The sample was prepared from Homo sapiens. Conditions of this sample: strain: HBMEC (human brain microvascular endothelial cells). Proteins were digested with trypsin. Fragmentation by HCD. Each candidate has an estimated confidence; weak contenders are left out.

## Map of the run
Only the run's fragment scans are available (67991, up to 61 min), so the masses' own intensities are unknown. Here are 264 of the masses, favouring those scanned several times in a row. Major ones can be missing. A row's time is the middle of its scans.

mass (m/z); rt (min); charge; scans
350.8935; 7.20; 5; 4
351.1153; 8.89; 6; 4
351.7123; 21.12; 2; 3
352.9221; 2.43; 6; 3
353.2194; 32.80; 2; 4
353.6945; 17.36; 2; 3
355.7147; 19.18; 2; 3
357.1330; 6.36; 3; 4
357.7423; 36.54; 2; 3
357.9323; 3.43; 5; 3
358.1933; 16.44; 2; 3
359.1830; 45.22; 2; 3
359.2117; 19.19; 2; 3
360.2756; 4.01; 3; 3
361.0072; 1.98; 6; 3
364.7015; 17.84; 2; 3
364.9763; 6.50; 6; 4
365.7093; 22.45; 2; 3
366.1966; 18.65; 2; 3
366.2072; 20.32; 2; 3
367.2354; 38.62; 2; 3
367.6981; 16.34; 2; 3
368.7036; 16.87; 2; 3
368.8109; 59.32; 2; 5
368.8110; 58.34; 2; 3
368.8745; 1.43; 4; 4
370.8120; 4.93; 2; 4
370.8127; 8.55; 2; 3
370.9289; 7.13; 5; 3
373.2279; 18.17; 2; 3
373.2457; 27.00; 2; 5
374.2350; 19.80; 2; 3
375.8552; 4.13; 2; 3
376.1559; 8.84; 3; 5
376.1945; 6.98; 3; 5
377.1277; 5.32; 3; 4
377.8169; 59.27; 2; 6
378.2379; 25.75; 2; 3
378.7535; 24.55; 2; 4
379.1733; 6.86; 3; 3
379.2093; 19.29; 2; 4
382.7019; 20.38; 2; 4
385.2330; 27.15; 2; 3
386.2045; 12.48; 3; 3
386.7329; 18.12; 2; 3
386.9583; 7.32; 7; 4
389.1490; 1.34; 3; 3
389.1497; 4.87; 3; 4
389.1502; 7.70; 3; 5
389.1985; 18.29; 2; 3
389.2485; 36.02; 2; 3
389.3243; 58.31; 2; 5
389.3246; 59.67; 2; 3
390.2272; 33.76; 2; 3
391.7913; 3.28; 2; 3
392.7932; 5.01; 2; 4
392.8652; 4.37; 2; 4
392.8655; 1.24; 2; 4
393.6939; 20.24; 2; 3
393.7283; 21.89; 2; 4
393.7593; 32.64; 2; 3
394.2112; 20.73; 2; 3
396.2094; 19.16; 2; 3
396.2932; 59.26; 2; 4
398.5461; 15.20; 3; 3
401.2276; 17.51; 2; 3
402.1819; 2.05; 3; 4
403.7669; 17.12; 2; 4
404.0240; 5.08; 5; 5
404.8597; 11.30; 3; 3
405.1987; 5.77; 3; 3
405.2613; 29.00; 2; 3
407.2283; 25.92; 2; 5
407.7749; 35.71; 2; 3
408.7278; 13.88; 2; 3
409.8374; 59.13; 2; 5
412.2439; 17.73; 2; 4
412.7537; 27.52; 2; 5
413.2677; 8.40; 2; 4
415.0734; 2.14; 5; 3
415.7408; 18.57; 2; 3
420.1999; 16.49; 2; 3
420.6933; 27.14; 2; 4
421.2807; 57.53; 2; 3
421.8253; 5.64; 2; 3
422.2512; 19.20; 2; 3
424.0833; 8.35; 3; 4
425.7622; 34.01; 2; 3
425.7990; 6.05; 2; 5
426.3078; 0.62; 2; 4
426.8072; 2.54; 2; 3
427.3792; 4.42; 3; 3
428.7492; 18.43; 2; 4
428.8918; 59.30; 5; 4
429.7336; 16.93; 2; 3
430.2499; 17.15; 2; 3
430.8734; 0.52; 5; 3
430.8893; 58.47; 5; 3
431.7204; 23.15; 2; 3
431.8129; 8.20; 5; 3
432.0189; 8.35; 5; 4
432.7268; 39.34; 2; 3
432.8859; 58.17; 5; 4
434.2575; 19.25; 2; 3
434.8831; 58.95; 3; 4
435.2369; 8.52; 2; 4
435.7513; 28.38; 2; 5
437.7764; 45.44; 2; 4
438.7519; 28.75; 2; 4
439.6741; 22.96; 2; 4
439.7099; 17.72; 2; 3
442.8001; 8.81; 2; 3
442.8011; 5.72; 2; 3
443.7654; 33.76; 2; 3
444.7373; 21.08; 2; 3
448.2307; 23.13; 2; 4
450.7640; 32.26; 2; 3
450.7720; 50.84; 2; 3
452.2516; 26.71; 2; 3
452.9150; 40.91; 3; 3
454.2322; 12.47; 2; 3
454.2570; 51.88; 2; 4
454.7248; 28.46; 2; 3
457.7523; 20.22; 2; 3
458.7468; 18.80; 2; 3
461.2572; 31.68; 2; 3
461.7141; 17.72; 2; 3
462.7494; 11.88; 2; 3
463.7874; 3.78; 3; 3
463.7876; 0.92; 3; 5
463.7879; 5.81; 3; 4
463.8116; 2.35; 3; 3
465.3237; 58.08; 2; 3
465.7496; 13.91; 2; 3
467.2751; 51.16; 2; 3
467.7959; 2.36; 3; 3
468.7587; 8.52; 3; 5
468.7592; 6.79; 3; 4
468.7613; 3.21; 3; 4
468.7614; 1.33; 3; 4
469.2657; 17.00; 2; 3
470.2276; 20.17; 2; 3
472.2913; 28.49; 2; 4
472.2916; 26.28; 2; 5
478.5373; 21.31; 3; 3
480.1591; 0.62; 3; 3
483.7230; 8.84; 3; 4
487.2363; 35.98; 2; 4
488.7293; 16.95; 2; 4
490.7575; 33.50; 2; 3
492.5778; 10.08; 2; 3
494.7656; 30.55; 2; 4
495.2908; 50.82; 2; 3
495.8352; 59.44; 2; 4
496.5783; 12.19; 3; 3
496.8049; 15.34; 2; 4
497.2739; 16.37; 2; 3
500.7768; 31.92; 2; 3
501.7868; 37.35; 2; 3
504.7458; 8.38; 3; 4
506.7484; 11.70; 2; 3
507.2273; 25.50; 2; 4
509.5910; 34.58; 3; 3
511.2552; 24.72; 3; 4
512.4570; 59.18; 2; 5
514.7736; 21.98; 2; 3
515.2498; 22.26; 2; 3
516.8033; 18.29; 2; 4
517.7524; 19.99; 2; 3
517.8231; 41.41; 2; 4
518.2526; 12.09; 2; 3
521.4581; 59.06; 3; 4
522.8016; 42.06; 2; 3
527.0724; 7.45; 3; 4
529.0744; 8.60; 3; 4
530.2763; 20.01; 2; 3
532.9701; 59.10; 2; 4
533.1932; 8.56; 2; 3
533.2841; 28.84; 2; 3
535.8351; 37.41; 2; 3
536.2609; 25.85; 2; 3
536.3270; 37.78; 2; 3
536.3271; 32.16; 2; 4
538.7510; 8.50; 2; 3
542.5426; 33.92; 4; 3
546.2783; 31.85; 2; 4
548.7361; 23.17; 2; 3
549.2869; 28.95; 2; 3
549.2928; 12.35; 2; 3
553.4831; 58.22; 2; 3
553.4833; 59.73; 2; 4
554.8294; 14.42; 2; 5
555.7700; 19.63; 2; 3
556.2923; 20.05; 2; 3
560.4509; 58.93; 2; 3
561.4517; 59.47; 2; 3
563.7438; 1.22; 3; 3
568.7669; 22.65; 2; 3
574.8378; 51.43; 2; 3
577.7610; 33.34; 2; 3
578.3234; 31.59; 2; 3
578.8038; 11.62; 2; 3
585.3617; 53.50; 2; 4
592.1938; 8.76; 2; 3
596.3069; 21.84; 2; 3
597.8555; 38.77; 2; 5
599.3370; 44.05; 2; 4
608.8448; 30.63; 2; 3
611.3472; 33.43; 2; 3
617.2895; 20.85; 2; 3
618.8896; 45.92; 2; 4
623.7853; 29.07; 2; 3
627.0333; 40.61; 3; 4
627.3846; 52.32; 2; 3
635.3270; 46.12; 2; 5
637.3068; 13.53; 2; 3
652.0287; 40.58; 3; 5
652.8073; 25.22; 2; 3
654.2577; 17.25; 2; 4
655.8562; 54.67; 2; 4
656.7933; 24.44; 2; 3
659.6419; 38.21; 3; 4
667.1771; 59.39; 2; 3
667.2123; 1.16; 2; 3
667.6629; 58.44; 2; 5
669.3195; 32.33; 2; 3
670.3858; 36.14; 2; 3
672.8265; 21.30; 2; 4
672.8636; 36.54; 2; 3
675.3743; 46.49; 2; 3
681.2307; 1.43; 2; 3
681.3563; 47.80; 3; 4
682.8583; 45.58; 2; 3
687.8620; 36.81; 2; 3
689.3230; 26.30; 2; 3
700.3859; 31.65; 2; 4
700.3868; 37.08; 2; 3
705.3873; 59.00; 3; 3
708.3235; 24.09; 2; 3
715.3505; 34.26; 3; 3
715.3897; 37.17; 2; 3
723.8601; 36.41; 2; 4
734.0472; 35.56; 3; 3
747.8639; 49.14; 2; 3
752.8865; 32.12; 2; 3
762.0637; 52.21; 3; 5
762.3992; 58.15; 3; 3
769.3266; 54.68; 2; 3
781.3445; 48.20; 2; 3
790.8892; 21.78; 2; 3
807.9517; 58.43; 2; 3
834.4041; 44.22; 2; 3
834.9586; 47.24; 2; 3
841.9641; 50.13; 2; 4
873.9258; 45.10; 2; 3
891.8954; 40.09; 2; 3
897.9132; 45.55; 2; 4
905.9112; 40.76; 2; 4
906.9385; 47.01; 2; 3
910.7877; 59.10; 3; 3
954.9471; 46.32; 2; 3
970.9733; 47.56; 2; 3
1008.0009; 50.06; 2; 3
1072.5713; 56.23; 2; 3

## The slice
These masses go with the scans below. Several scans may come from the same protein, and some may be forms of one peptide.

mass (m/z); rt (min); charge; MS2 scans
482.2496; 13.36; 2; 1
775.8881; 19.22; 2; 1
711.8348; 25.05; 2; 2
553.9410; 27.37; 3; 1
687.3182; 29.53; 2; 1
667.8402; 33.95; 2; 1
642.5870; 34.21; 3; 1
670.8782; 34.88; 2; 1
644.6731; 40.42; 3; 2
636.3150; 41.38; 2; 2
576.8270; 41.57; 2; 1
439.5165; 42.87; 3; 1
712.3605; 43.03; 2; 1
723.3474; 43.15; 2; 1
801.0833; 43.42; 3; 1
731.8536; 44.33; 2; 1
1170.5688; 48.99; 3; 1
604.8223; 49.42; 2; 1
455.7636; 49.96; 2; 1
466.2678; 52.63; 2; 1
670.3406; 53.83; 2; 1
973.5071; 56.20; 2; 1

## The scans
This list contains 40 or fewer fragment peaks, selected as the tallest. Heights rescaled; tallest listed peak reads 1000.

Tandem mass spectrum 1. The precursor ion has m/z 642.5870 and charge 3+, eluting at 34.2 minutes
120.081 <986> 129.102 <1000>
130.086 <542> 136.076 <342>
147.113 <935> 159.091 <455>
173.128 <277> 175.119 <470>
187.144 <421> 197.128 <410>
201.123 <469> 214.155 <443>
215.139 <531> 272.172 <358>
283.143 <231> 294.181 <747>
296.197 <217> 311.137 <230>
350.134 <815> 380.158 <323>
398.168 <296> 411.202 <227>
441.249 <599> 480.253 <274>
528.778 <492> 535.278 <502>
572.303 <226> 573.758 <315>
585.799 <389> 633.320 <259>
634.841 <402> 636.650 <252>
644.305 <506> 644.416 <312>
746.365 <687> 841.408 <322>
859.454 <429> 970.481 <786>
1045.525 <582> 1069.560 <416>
Potential peptides:
1) AADEEAFEDNSEEYIR and a potassium ion in place of a proton (+37.956 Da), position not fixed by the fragments | possible
Assigned peaks:
  175.119 y1
  120.081 imm(F)
  136.076 imm(Y)

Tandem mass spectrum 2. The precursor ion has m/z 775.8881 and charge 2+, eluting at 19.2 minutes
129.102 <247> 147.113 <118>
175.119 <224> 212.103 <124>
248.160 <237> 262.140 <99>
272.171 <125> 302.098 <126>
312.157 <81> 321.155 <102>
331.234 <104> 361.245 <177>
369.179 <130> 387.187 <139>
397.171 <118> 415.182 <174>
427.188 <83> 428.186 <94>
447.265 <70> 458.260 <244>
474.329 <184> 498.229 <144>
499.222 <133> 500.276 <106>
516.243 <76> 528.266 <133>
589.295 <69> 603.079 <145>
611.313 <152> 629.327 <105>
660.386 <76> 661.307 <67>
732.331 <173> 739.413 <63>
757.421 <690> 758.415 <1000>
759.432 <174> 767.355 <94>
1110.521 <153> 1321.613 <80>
Potential peptides:
1) KTPNPANQYQFDK | probable
Assigned peaks:
  147.113 y1
  262.140 y2
  1110.521 y9
  1321.613 y11
  661.307 y11²⁺
  129.102 y1-H2O
  498.229 y8-H2O²⁺

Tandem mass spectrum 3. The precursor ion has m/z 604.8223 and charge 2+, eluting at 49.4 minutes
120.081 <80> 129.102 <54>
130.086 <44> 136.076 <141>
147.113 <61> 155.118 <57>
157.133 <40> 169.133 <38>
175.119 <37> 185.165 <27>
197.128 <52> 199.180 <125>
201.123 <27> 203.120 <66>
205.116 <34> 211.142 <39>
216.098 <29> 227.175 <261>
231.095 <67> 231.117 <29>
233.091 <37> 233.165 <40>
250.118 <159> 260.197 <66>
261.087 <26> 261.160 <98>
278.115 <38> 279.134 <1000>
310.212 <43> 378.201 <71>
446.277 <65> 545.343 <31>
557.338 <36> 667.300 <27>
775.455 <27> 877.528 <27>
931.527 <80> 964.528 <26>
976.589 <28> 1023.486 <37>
Potential peptides:
1) NYSDAIVWLK | confident
Assigned peaks:
  147.113 y1
  260.197 y2
  446.277 y3
  545.343 y4
  931.527 y8
  278.115 b2
  129.102 y1-H2O
  130.086 y1-NH3
  261.087 b2-NH3
  250.118 a2
  136.076 imm(Y)

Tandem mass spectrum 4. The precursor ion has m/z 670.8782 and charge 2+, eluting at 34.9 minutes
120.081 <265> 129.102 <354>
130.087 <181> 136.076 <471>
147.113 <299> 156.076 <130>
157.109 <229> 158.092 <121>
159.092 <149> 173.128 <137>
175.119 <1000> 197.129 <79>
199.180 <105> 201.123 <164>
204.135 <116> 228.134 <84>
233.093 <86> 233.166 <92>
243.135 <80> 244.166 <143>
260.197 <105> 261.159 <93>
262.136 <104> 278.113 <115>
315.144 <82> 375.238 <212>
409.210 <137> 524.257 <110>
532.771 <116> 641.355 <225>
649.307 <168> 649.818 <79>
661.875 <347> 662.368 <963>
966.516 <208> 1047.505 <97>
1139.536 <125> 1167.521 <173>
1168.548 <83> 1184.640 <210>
Potential peptides:
1) RPVQAWVESLR | probable
Assigned peaks:
  175.119 y1
  375.238 y3
  1184.640 y10
  966.516 b8
  157.109 y1-H2O
  158.092 y1-NH3
  661.875 p-H2O²⁺
  662.368 p-NH3²⁺
  159.092 imm(W)

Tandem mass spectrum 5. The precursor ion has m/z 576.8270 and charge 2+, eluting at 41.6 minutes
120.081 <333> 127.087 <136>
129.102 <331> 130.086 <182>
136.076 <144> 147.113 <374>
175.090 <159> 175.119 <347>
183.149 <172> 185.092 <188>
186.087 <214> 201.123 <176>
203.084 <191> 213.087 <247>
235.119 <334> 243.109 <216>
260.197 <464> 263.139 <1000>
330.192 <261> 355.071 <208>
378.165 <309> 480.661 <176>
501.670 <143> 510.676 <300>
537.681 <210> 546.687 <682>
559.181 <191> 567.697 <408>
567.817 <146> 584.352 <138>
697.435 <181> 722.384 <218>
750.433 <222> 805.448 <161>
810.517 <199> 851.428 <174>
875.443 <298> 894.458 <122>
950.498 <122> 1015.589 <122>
Potential peptides:
1) HPLSVMLDLK | confident
Assigned peaks:
  147.113 y1
  260.197 y2
  805.448 y7
  1015.589 y9
  235.119 b2
  129.102 y1-H2O
  130.086 y1-NH3
  330.192 b3-H2O
  875.443 b8-H2O
  567.817 p-H2O²⁺
Probably co-isolated: NAGVILAPLQR/2 at m/z 576.35, with y1 175.119, b2 186.087, b3 243.109, y5 584.352, y6 697.435, y7 810.517

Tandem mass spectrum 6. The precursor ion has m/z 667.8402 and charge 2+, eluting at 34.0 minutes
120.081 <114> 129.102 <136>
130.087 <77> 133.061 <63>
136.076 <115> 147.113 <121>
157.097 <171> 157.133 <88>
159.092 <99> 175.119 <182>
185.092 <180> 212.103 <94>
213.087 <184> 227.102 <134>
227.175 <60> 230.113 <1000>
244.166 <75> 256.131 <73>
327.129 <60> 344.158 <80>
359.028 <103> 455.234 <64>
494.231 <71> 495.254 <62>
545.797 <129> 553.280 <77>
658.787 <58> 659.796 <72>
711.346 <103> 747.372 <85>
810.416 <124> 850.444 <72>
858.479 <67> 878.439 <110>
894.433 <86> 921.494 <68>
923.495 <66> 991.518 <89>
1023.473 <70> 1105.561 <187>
Potential peptides:
1) SPAGSIVHELNPN | confident
Assigned peaks:
  133.061 y1
  230.113 y2
  344.158 y3
  185.092 b2
  256.131 b3
  878.439 b9
  991.518 b10
  1105.561 b11
  553.280 b11²⁺
  212.103 y2-H2O
  213.087 y2-NH3
  327.129 y3-NH3
  495.254 b6-H2O
  157.097 a2
  850.444 a9

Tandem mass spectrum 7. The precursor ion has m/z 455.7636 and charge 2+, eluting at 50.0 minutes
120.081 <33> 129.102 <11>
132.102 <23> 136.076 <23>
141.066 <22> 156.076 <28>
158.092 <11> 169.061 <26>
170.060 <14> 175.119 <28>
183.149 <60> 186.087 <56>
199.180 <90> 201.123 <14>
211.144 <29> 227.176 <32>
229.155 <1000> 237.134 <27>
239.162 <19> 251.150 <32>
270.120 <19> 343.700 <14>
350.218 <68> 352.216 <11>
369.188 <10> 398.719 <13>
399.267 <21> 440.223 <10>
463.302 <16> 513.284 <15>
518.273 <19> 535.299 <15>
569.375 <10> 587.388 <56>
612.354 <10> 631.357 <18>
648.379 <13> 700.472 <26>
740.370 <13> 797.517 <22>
Potential peptides:
1) ANIVHLML | probable
Assigned peaks:
  132.102 y1
  513.284 y4
  612.354 y5
  186.087 b2
  535.299 b5
  648.379 b6
  169.061 b2-NH3
  518.273 b5-NH3
  631.357 b6-NH3
  158.092 a2

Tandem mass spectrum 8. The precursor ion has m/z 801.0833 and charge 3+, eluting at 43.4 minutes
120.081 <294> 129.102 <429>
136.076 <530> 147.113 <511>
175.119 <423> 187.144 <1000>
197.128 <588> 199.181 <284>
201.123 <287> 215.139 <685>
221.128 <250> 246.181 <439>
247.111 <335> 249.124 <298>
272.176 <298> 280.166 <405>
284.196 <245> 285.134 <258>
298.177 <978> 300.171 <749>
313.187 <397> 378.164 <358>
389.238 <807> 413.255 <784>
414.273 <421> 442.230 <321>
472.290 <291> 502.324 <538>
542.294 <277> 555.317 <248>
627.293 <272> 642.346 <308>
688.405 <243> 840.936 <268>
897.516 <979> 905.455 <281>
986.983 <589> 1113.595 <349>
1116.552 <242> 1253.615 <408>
Potential peptides:
1) LTTLYENLSIHNQQLEEEVK | probable
Assigned peaks:
  147.113 y1
  246.181 y2
  1116.552 y9
  1253.615 y10
  840.936 y14²⁺
  905.455 y15²⁺
  986.983 y16²⁺
  215.139 b2
  129.102 y1-H2O
  197.128 b2-H2O
  298.177 b3-H2O
  187.144 a2
  136.076 imm(Y)

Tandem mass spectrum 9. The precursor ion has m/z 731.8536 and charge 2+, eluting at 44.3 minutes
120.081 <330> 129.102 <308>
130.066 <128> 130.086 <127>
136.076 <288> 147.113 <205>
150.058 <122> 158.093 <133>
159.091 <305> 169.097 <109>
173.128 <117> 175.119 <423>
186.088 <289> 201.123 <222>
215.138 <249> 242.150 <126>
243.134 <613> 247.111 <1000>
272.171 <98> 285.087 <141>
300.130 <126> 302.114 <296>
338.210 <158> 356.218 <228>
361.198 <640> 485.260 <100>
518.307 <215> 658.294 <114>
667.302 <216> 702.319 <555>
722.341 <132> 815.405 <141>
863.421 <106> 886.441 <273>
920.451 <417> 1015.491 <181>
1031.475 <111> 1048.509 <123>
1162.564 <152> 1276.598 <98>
Potential peptides:
1) WDLQGSEEPVFR | confident
Assigned peaks:
  175.119 y1
  518.307 y4
  863.421 y7
  920.451 y8
  1048.509 y9
  1276.598 y11
  302.114 b2
  158.093 y1-NH3
  1031.475 y9-NH3
  120.081 imm(F)
  159.091 imm(W)

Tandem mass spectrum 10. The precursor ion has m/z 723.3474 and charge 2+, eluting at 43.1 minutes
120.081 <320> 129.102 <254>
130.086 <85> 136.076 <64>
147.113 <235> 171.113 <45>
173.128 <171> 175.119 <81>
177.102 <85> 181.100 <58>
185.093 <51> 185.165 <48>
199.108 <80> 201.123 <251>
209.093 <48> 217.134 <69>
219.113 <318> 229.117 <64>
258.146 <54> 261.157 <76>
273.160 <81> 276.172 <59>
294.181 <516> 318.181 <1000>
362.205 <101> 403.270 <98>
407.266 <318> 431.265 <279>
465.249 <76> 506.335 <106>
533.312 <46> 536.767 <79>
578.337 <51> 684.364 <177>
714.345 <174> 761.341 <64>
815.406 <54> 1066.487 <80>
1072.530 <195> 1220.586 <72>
Potential peptides:
1) EPFPTIYVDSQK and a sodium ion in place of a proton (+21.982 Da), position not fixed by the fragments | possible
Assigned peaks:
  147.113 y1
  362.205 y3
  761.341 y6
  1072.530 y9
  536.767 y9²⁺
  129.102 y1-H2O
  130.086 y1-NH3
  258.146 y2-NH3
  209.093 b2-H2O
  1066.487 b9-H2O
  199.108 a2
  714.345 p-H2O²⁺
  120.081 imm(F)
  136.076 imm(Y)

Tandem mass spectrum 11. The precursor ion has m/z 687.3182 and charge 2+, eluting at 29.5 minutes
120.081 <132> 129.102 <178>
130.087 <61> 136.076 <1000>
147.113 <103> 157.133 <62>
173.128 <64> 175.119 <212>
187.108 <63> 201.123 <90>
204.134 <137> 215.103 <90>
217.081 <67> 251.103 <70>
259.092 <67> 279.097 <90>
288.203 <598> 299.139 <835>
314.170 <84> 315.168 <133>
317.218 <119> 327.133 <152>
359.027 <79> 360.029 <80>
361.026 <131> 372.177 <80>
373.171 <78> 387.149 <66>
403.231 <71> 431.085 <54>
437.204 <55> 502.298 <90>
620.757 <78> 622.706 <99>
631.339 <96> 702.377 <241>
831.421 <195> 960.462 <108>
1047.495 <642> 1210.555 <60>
Potential peptides:
1) YYSEEAEVDLR | confident
Assigned peaks:
  175.119 y1
  288.203 y2
  403.231 y3
  502.298 y4
  631.339 y5
  702.377 y6
  831.421 y7
  960.462 y8
  1047.495 y9
  1210.555 y10
  327.133 b2
  299.139 a2
  187.108 VD-CO internal
  215.103 VD internal
  217.081 SE internal
  251.103 YS internal
  259.092 EE internal
  136.076 imm(Y)

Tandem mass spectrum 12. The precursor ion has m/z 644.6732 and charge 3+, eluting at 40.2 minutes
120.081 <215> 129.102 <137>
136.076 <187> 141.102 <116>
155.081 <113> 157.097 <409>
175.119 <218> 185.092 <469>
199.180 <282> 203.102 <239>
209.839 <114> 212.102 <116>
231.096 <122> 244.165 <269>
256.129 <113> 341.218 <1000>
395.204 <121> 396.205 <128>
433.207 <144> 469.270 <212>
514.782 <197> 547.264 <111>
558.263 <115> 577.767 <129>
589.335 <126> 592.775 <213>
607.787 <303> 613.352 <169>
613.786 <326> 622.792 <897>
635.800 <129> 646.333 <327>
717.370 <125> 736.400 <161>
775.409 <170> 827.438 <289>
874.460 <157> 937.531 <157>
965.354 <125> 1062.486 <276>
Against scan 6, this peptide measures about 597.33 Da heavier. The peaks in common include scan 6's b2 and b3. Moved by the same mass: scan 6's y2 to 827.438 (y7 here).
Potential peptides:
1) SPAGSIVHELNPNFQPPK | probable
Assigned peaks:
  244.165 y2
  341.218 y3
  827.438 y7
  874.460 y16²⁺
  185.092 b2
  256.129 b3
  129.102 y1-H2O
  157.097 a2
  120.081 imm(F)

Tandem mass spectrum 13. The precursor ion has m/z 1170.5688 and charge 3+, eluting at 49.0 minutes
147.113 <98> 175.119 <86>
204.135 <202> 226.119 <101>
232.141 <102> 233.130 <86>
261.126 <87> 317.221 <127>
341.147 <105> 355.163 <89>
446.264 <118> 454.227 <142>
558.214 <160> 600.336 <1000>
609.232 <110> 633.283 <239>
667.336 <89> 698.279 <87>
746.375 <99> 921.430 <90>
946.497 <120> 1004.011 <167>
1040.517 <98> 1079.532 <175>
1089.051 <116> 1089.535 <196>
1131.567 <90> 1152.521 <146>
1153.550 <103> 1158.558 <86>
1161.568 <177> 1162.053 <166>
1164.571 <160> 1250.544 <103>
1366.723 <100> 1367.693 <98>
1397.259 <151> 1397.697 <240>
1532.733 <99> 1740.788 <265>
Potential peptides:
1) WSGPLSLQEVDEQPQHPLHVTYAGAAVDELGK + a potassium ion in place of a proton (+37.956 Da) (site open) | possible
Assigned peaks:
  147.113 y1
  204.135 y2
  317.221 y3
  446.264 y4
  1079.532 y30³⁺
  1250.544 b11
  1158.558 b20²⁺
  1532.733 b28²⁺
  1164.571 p-H2O³⁺

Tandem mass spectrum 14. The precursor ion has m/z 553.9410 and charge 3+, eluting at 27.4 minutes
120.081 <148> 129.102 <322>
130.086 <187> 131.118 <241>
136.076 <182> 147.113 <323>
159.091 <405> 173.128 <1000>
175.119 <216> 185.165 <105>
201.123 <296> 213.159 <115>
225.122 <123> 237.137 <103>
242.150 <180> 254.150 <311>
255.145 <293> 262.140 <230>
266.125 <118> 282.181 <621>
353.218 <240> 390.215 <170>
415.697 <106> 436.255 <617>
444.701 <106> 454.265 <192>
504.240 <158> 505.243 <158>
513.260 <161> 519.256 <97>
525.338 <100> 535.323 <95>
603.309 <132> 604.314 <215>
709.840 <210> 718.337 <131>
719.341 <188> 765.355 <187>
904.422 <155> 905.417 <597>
Potential peptides:
1) LQYTEHQQLEGWK | probable
Assigned peaks:
  147.113 y1
  390.215 y3
  519.256 y4
  513.260 y8²⁺
  709.840 y11²⁺
  242.150 b2
  129.102 y1-H2O
  130.086 y1-NH3
  765.355 y12-NH3²⁺
  225.122 b2-NH3
  136.076 imm(Y)
  159.091 imm(W)

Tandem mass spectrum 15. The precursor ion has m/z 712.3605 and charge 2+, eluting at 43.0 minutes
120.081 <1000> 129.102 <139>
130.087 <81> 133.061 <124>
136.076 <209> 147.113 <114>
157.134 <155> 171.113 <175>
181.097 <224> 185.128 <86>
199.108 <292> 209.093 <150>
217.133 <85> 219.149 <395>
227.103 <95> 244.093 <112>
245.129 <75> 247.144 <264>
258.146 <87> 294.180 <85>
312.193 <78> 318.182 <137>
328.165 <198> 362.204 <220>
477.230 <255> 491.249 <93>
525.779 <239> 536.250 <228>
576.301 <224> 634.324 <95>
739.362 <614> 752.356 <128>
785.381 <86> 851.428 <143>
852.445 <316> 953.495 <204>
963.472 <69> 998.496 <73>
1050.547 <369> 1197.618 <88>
Potential peptides:
1) EPFPTIYVDSQK | confident
Assigned peaks:
  147.113 y1
  362.204 y3
  477.230 y4
  576.301 y5
  739.362 y6
  852.445 y7
  953.495 y8
  1050.547 y9
  525.779 y9²⁺
  1197.618 y10
  227.103 b2
  129.102 y1-H2O
  130.087 y1-NH3
  258.146 y2-NH3
  209.093 b2-H2O
  199.108 a2
  217.133 PF-CO internal
  245.129 PF internal
  294.180 PTI-H2O internal
  312.193 PTI internal
  491.249 IYVD internal
  120.081 imm(F)
  136.076 imm(Y)

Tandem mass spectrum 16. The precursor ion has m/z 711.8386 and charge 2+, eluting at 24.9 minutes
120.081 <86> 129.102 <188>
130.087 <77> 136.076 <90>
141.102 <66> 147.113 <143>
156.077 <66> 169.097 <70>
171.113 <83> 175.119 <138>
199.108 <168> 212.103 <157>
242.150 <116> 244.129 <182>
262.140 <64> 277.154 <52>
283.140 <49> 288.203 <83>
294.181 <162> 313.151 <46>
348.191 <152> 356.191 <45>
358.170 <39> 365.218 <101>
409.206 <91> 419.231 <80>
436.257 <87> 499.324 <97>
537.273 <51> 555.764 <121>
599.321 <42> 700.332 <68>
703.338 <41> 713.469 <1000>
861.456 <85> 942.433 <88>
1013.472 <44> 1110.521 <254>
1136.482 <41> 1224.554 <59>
Compared with scan 2, the neutral mass is about 128.10 Da lighter. The peaks in common include scan 2's y1, y2 and y9.
Potential peptides:
1) TPNPANQYQFDK | confident
Assigned peaks:
  147.113 y1
  262.140 y2
  409.206 y3
  700.332 y5
  942.433 y7
  1013.472 y8
  1110.521 y9
  555.764 y9²⁺
  1224.554 y10
  199.108 b2
  313.151 b3
  129.102 y1-H2O
  130.087 y1-NH3
  244.129 y2-H2O
  171.113 a2
  283.140 NPA internal
  120.081 imm(F)
  136.076 imm(Y)

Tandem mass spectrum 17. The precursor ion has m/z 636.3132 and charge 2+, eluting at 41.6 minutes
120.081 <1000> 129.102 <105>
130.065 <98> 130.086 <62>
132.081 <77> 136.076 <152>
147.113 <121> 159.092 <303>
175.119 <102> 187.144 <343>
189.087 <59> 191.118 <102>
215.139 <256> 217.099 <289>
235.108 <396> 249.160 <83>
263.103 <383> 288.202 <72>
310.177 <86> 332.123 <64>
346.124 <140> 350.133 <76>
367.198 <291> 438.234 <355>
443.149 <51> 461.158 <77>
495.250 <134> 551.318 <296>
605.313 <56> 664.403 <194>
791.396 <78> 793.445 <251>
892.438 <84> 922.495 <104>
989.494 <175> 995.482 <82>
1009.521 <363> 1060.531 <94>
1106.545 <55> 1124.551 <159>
Potential peptides:
1) FDSEEILAGYK | confident
Assigned peaks:
  147.113 y1
  310.177 y2
  367.198 y3
  438.234 y4
  551.318 y5
  664.403 y6
  793.445 y7
  922.495 y8
  1009.521 y9
  1124.551 y10
  263.103 b2
  350.133 b3
  129.102 y1-H2O
  130.086 y1-NH3
  1106.545 y10-H2O
  332.123 b3-H2O
  235.108 a2
  346.124 SEE internal
  120.081 imm(F)
  136.076 imm(Y)

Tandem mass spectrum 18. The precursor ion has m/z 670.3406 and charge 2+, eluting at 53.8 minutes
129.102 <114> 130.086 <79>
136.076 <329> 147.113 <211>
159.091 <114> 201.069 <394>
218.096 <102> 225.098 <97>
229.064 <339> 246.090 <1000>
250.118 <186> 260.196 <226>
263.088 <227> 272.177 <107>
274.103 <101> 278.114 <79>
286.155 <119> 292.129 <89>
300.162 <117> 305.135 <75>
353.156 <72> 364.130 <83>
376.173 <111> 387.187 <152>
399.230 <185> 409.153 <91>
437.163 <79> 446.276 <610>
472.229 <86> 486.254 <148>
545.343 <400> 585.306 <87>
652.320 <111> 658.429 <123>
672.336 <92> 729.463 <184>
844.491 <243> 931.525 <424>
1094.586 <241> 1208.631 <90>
Compared with scan 3, this peptide measures about 131.04 Da heavier. Shared peaks include that scan's y1, y2, y3, y4 and y8. Moved by the same mass: scan 3's b2 to 409.153 (b3 here).
Potential peptides:
1) MNYSDAIVWLK | confident
Assigned peaks:
  147.113 y1
  260.196 y2
  446.276 y3
  545.343 y4
  658.429 y5
  729.463 y6
  844.491 y7
  931.525 y8
  1094.586 y9
  1208.631 y10
  246.090 b2
  409.153 b3
  129.102 y1-H2O
  130.086 y1-NH3
  229.064 b2-NH3
  218.096 a2
  250.118 NY-CO internal
  274.103 SDA internal
  278.114 NY internal
  286.155 VW internal
  387.187 SDAI internal
  437.163 YSDA internal
  136.076 imm(Y)
  159.091 imm(W)

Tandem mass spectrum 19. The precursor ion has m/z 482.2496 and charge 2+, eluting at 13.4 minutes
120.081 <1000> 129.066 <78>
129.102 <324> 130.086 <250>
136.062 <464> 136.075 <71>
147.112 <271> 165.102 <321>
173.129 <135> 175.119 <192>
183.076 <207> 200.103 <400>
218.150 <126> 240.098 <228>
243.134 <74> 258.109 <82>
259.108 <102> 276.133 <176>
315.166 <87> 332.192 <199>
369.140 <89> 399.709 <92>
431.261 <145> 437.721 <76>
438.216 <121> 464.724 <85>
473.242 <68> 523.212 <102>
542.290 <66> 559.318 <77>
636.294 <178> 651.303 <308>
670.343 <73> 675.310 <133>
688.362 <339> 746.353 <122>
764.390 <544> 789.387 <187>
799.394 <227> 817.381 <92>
Potential peptides:
1) AQLGGPEAAK with a sodium ion in place of a proton (+21.982 Da); the site is not settled | probable
Assigned peaks:
  147.112 y1
  218.150 y2
  651.303 y7
  764.390 y8
  200.103 b2
  675.310 b7
  817.381 b9
  129.102 y1-H2O
  130.086 y1-NH3
  437.721 y9-H2O²⁺
  438.216 y9-NH3²⁺
  183.076 b2-NH3
  789.387 a9
  473.242 p-H2O²⁺

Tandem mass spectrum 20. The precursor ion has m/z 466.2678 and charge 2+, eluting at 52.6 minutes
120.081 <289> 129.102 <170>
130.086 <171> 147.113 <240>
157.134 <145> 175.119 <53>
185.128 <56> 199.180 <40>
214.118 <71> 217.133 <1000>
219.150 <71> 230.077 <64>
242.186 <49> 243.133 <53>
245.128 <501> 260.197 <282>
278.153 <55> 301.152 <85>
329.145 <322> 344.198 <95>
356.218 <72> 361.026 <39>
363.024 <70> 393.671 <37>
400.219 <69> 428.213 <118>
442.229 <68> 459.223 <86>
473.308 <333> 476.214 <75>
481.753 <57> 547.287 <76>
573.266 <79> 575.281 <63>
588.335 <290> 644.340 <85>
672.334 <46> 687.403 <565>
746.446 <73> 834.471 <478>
Potential peptides:
1) KSQDNVIK | confident
Assigned peaks:
  147.113 y1
  260.197 y2
  473.308 y4
  588.335 y5
  344.198 b3
  459.223 b4
  573.266 b5
  672.334 b6
  129.102 y1-H2O
  130.086 y1-NH3
  242.186 y2-H2O
  644.340 a6
  329.145 DNV internal
  442.229 DNVI internal

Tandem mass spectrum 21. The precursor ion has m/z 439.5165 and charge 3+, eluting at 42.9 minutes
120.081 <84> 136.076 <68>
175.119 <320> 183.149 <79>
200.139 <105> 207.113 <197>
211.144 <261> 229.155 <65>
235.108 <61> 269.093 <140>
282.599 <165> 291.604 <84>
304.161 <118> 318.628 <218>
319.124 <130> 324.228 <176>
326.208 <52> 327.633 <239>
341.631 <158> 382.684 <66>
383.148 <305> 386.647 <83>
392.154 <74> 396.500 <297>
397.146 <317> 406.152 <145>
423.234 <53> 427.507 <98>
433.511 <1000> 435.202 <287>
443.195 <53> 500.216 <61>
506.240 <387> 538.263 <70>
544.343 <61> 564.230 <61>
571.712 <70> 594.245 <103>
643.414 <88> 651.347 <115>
Potential peptides:
1) EGMNIVEAMER plus a calcium ion in place of two protons (+37.947 Da), site not determined | probable
Assigned peaks:
  175.119 y1
  304.161 y2
  435.202 y3
  506.240 y4
  443.195 y7²⁺
  500.216 y8²⁺
  594.245 y10²⁺
  396.500 y10³⁺
  433.511 p-H2O³⁺

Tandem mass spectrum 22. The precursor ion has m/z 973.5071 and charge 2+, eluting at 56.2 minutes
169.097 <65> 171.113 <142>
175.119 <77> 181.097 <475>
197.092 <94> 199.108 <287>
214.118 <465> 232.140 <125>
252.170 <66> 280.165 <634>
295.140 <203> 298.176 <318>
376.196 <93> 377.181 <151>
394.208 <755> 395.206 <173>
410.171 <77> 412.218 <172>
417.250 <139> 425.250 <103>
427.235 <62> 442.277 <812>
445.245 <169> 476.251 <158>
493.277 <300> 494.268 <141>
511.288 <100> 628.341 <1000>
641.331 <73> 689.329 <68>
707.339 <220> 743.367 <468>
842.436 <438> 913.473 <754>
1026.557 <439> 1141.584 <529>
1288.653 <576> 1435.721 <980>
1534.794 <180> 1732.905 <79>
Potential peptides:
1) VNPTVFFDIAVDGEPLGR | confident
Assigned peaks:
  175.119 y1
  232.140 y2
  442.277 y4
  628.341 y6
  743.367 y7
  842.436 y8
  913.473 y9
  1026.557 y10
  1141.584 y11
  1288.653 y12
  1435.721 y13
  1534.794 y14
  214.118 b2
  412.218 b4
  511.288 b5
  425.250 y4-NH3
  197.092 b2-NH3
  394.208 b4-H2O
  493.277 b5-H2O
  641.331 b6-NH3
  171.113 AV internal
  181.097 PT-H2O internal
  199.108 PT internal
  280.165 PTV-H2O internal
  298.176 PTV internal
  410.171 FFD internal
  445.245 PTVF internal
  707.339 PTVFFD internal

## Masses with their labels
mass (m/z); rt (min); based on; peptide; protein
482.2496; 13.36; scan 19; AQLGGPEAAK, carrying a sodium ion in place of a proton (+21.982 Da) at an undetermined site; HSPB1
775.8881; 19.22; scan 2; KTPNPANQYQFDK; THOC5
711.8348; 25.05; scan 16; TPNPANQYQFDK; THOC5
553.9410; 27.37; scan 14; LQYTEHQQLEGWK; UBP1
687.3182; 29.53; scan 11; YYSEEAEVDLR; THOC5
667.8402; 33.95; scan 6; SPAGSIVHELNPN; NARS1
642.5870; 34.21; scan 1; AADEEAFEDNSEEYIR and a potassium ion in place of a proton (+37.956 Da), position not fixed by the fragments (only a guess); CSE1L, if the peptide is right
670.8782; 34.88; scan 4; RPVQAWVESLR; MRPL4
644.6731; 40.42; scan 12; SPAGSIVHELNPNFQPPK; NARS1
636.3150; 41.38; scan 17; FDSEEILAGYK; NARS1
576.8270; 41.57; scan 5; HPLSVMLDLK; THOC5
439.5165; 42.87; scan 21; EGMNIVEAMER with a calcium ion in place of two protons (+37.947 Da) (unlocalised); PPIA
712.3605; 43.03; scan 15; EPFPTIYVDSQK; NARS1
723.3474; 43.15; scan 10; EPFPTIYVDSQK with a sodium ion in place of a proton (+21.982 Da) (unlocalised) (only a guess); NARS1, if the peptide is right
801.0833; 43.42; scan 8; LTTLYENLSIHNQQLEEEVK; CDC42BPA
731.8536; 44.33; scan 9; WDLQGSEEPVFR; WDR74
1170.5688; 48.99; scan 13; WSGPLSLQEVDEQPQHPLHVTYAGAAVDELGK with a potassium ion in place of a proton (+37.956 Da) (unlocalised) (only a guess); PEBP1, if the peptide is right
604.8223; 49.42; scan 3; NYSDAIVWLK; NARS1
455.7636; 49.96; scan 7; ANIVHLML; CSE1L
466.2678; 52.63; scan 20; KSQDNVIK; CSE1L
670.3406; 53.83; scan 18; MNYSDAIVWLK; NARS1
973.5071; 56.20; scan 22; VNPTVFFDIAVDGEPLGR; PPIA

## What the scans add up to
- Scans 2, 5, 11 and 16: 4 peptides of THO complex subunit 5 (THOC5, Q13769). These scans cover residues 36-46, 344-353 and 412-424 of its 683 residues.
- Scans 3, 6, 12, 15, 17 and 18: 6 peptides of Asparagine--tRNA ligase, cytoplasmic (NARS1, O43776). These scans cover residues 39-50, 368-385, 391-401 and 480-490 of its 548 residues. Scan 10 may belong here too.
- Scans 7 and 20: 2 peptides of Exportin-2 (CSE1L, P55060). These scans cover residues 52-59 and 94-101 of its 971 residues. Scan 1 may belong here too.
- Scans 21 and 22: 2 peptides of Peptidyl-prolyl cis-trans isomerase A (PPIA, P62937). These scans cover residues 2-19 and 134-144 of its 165 residues.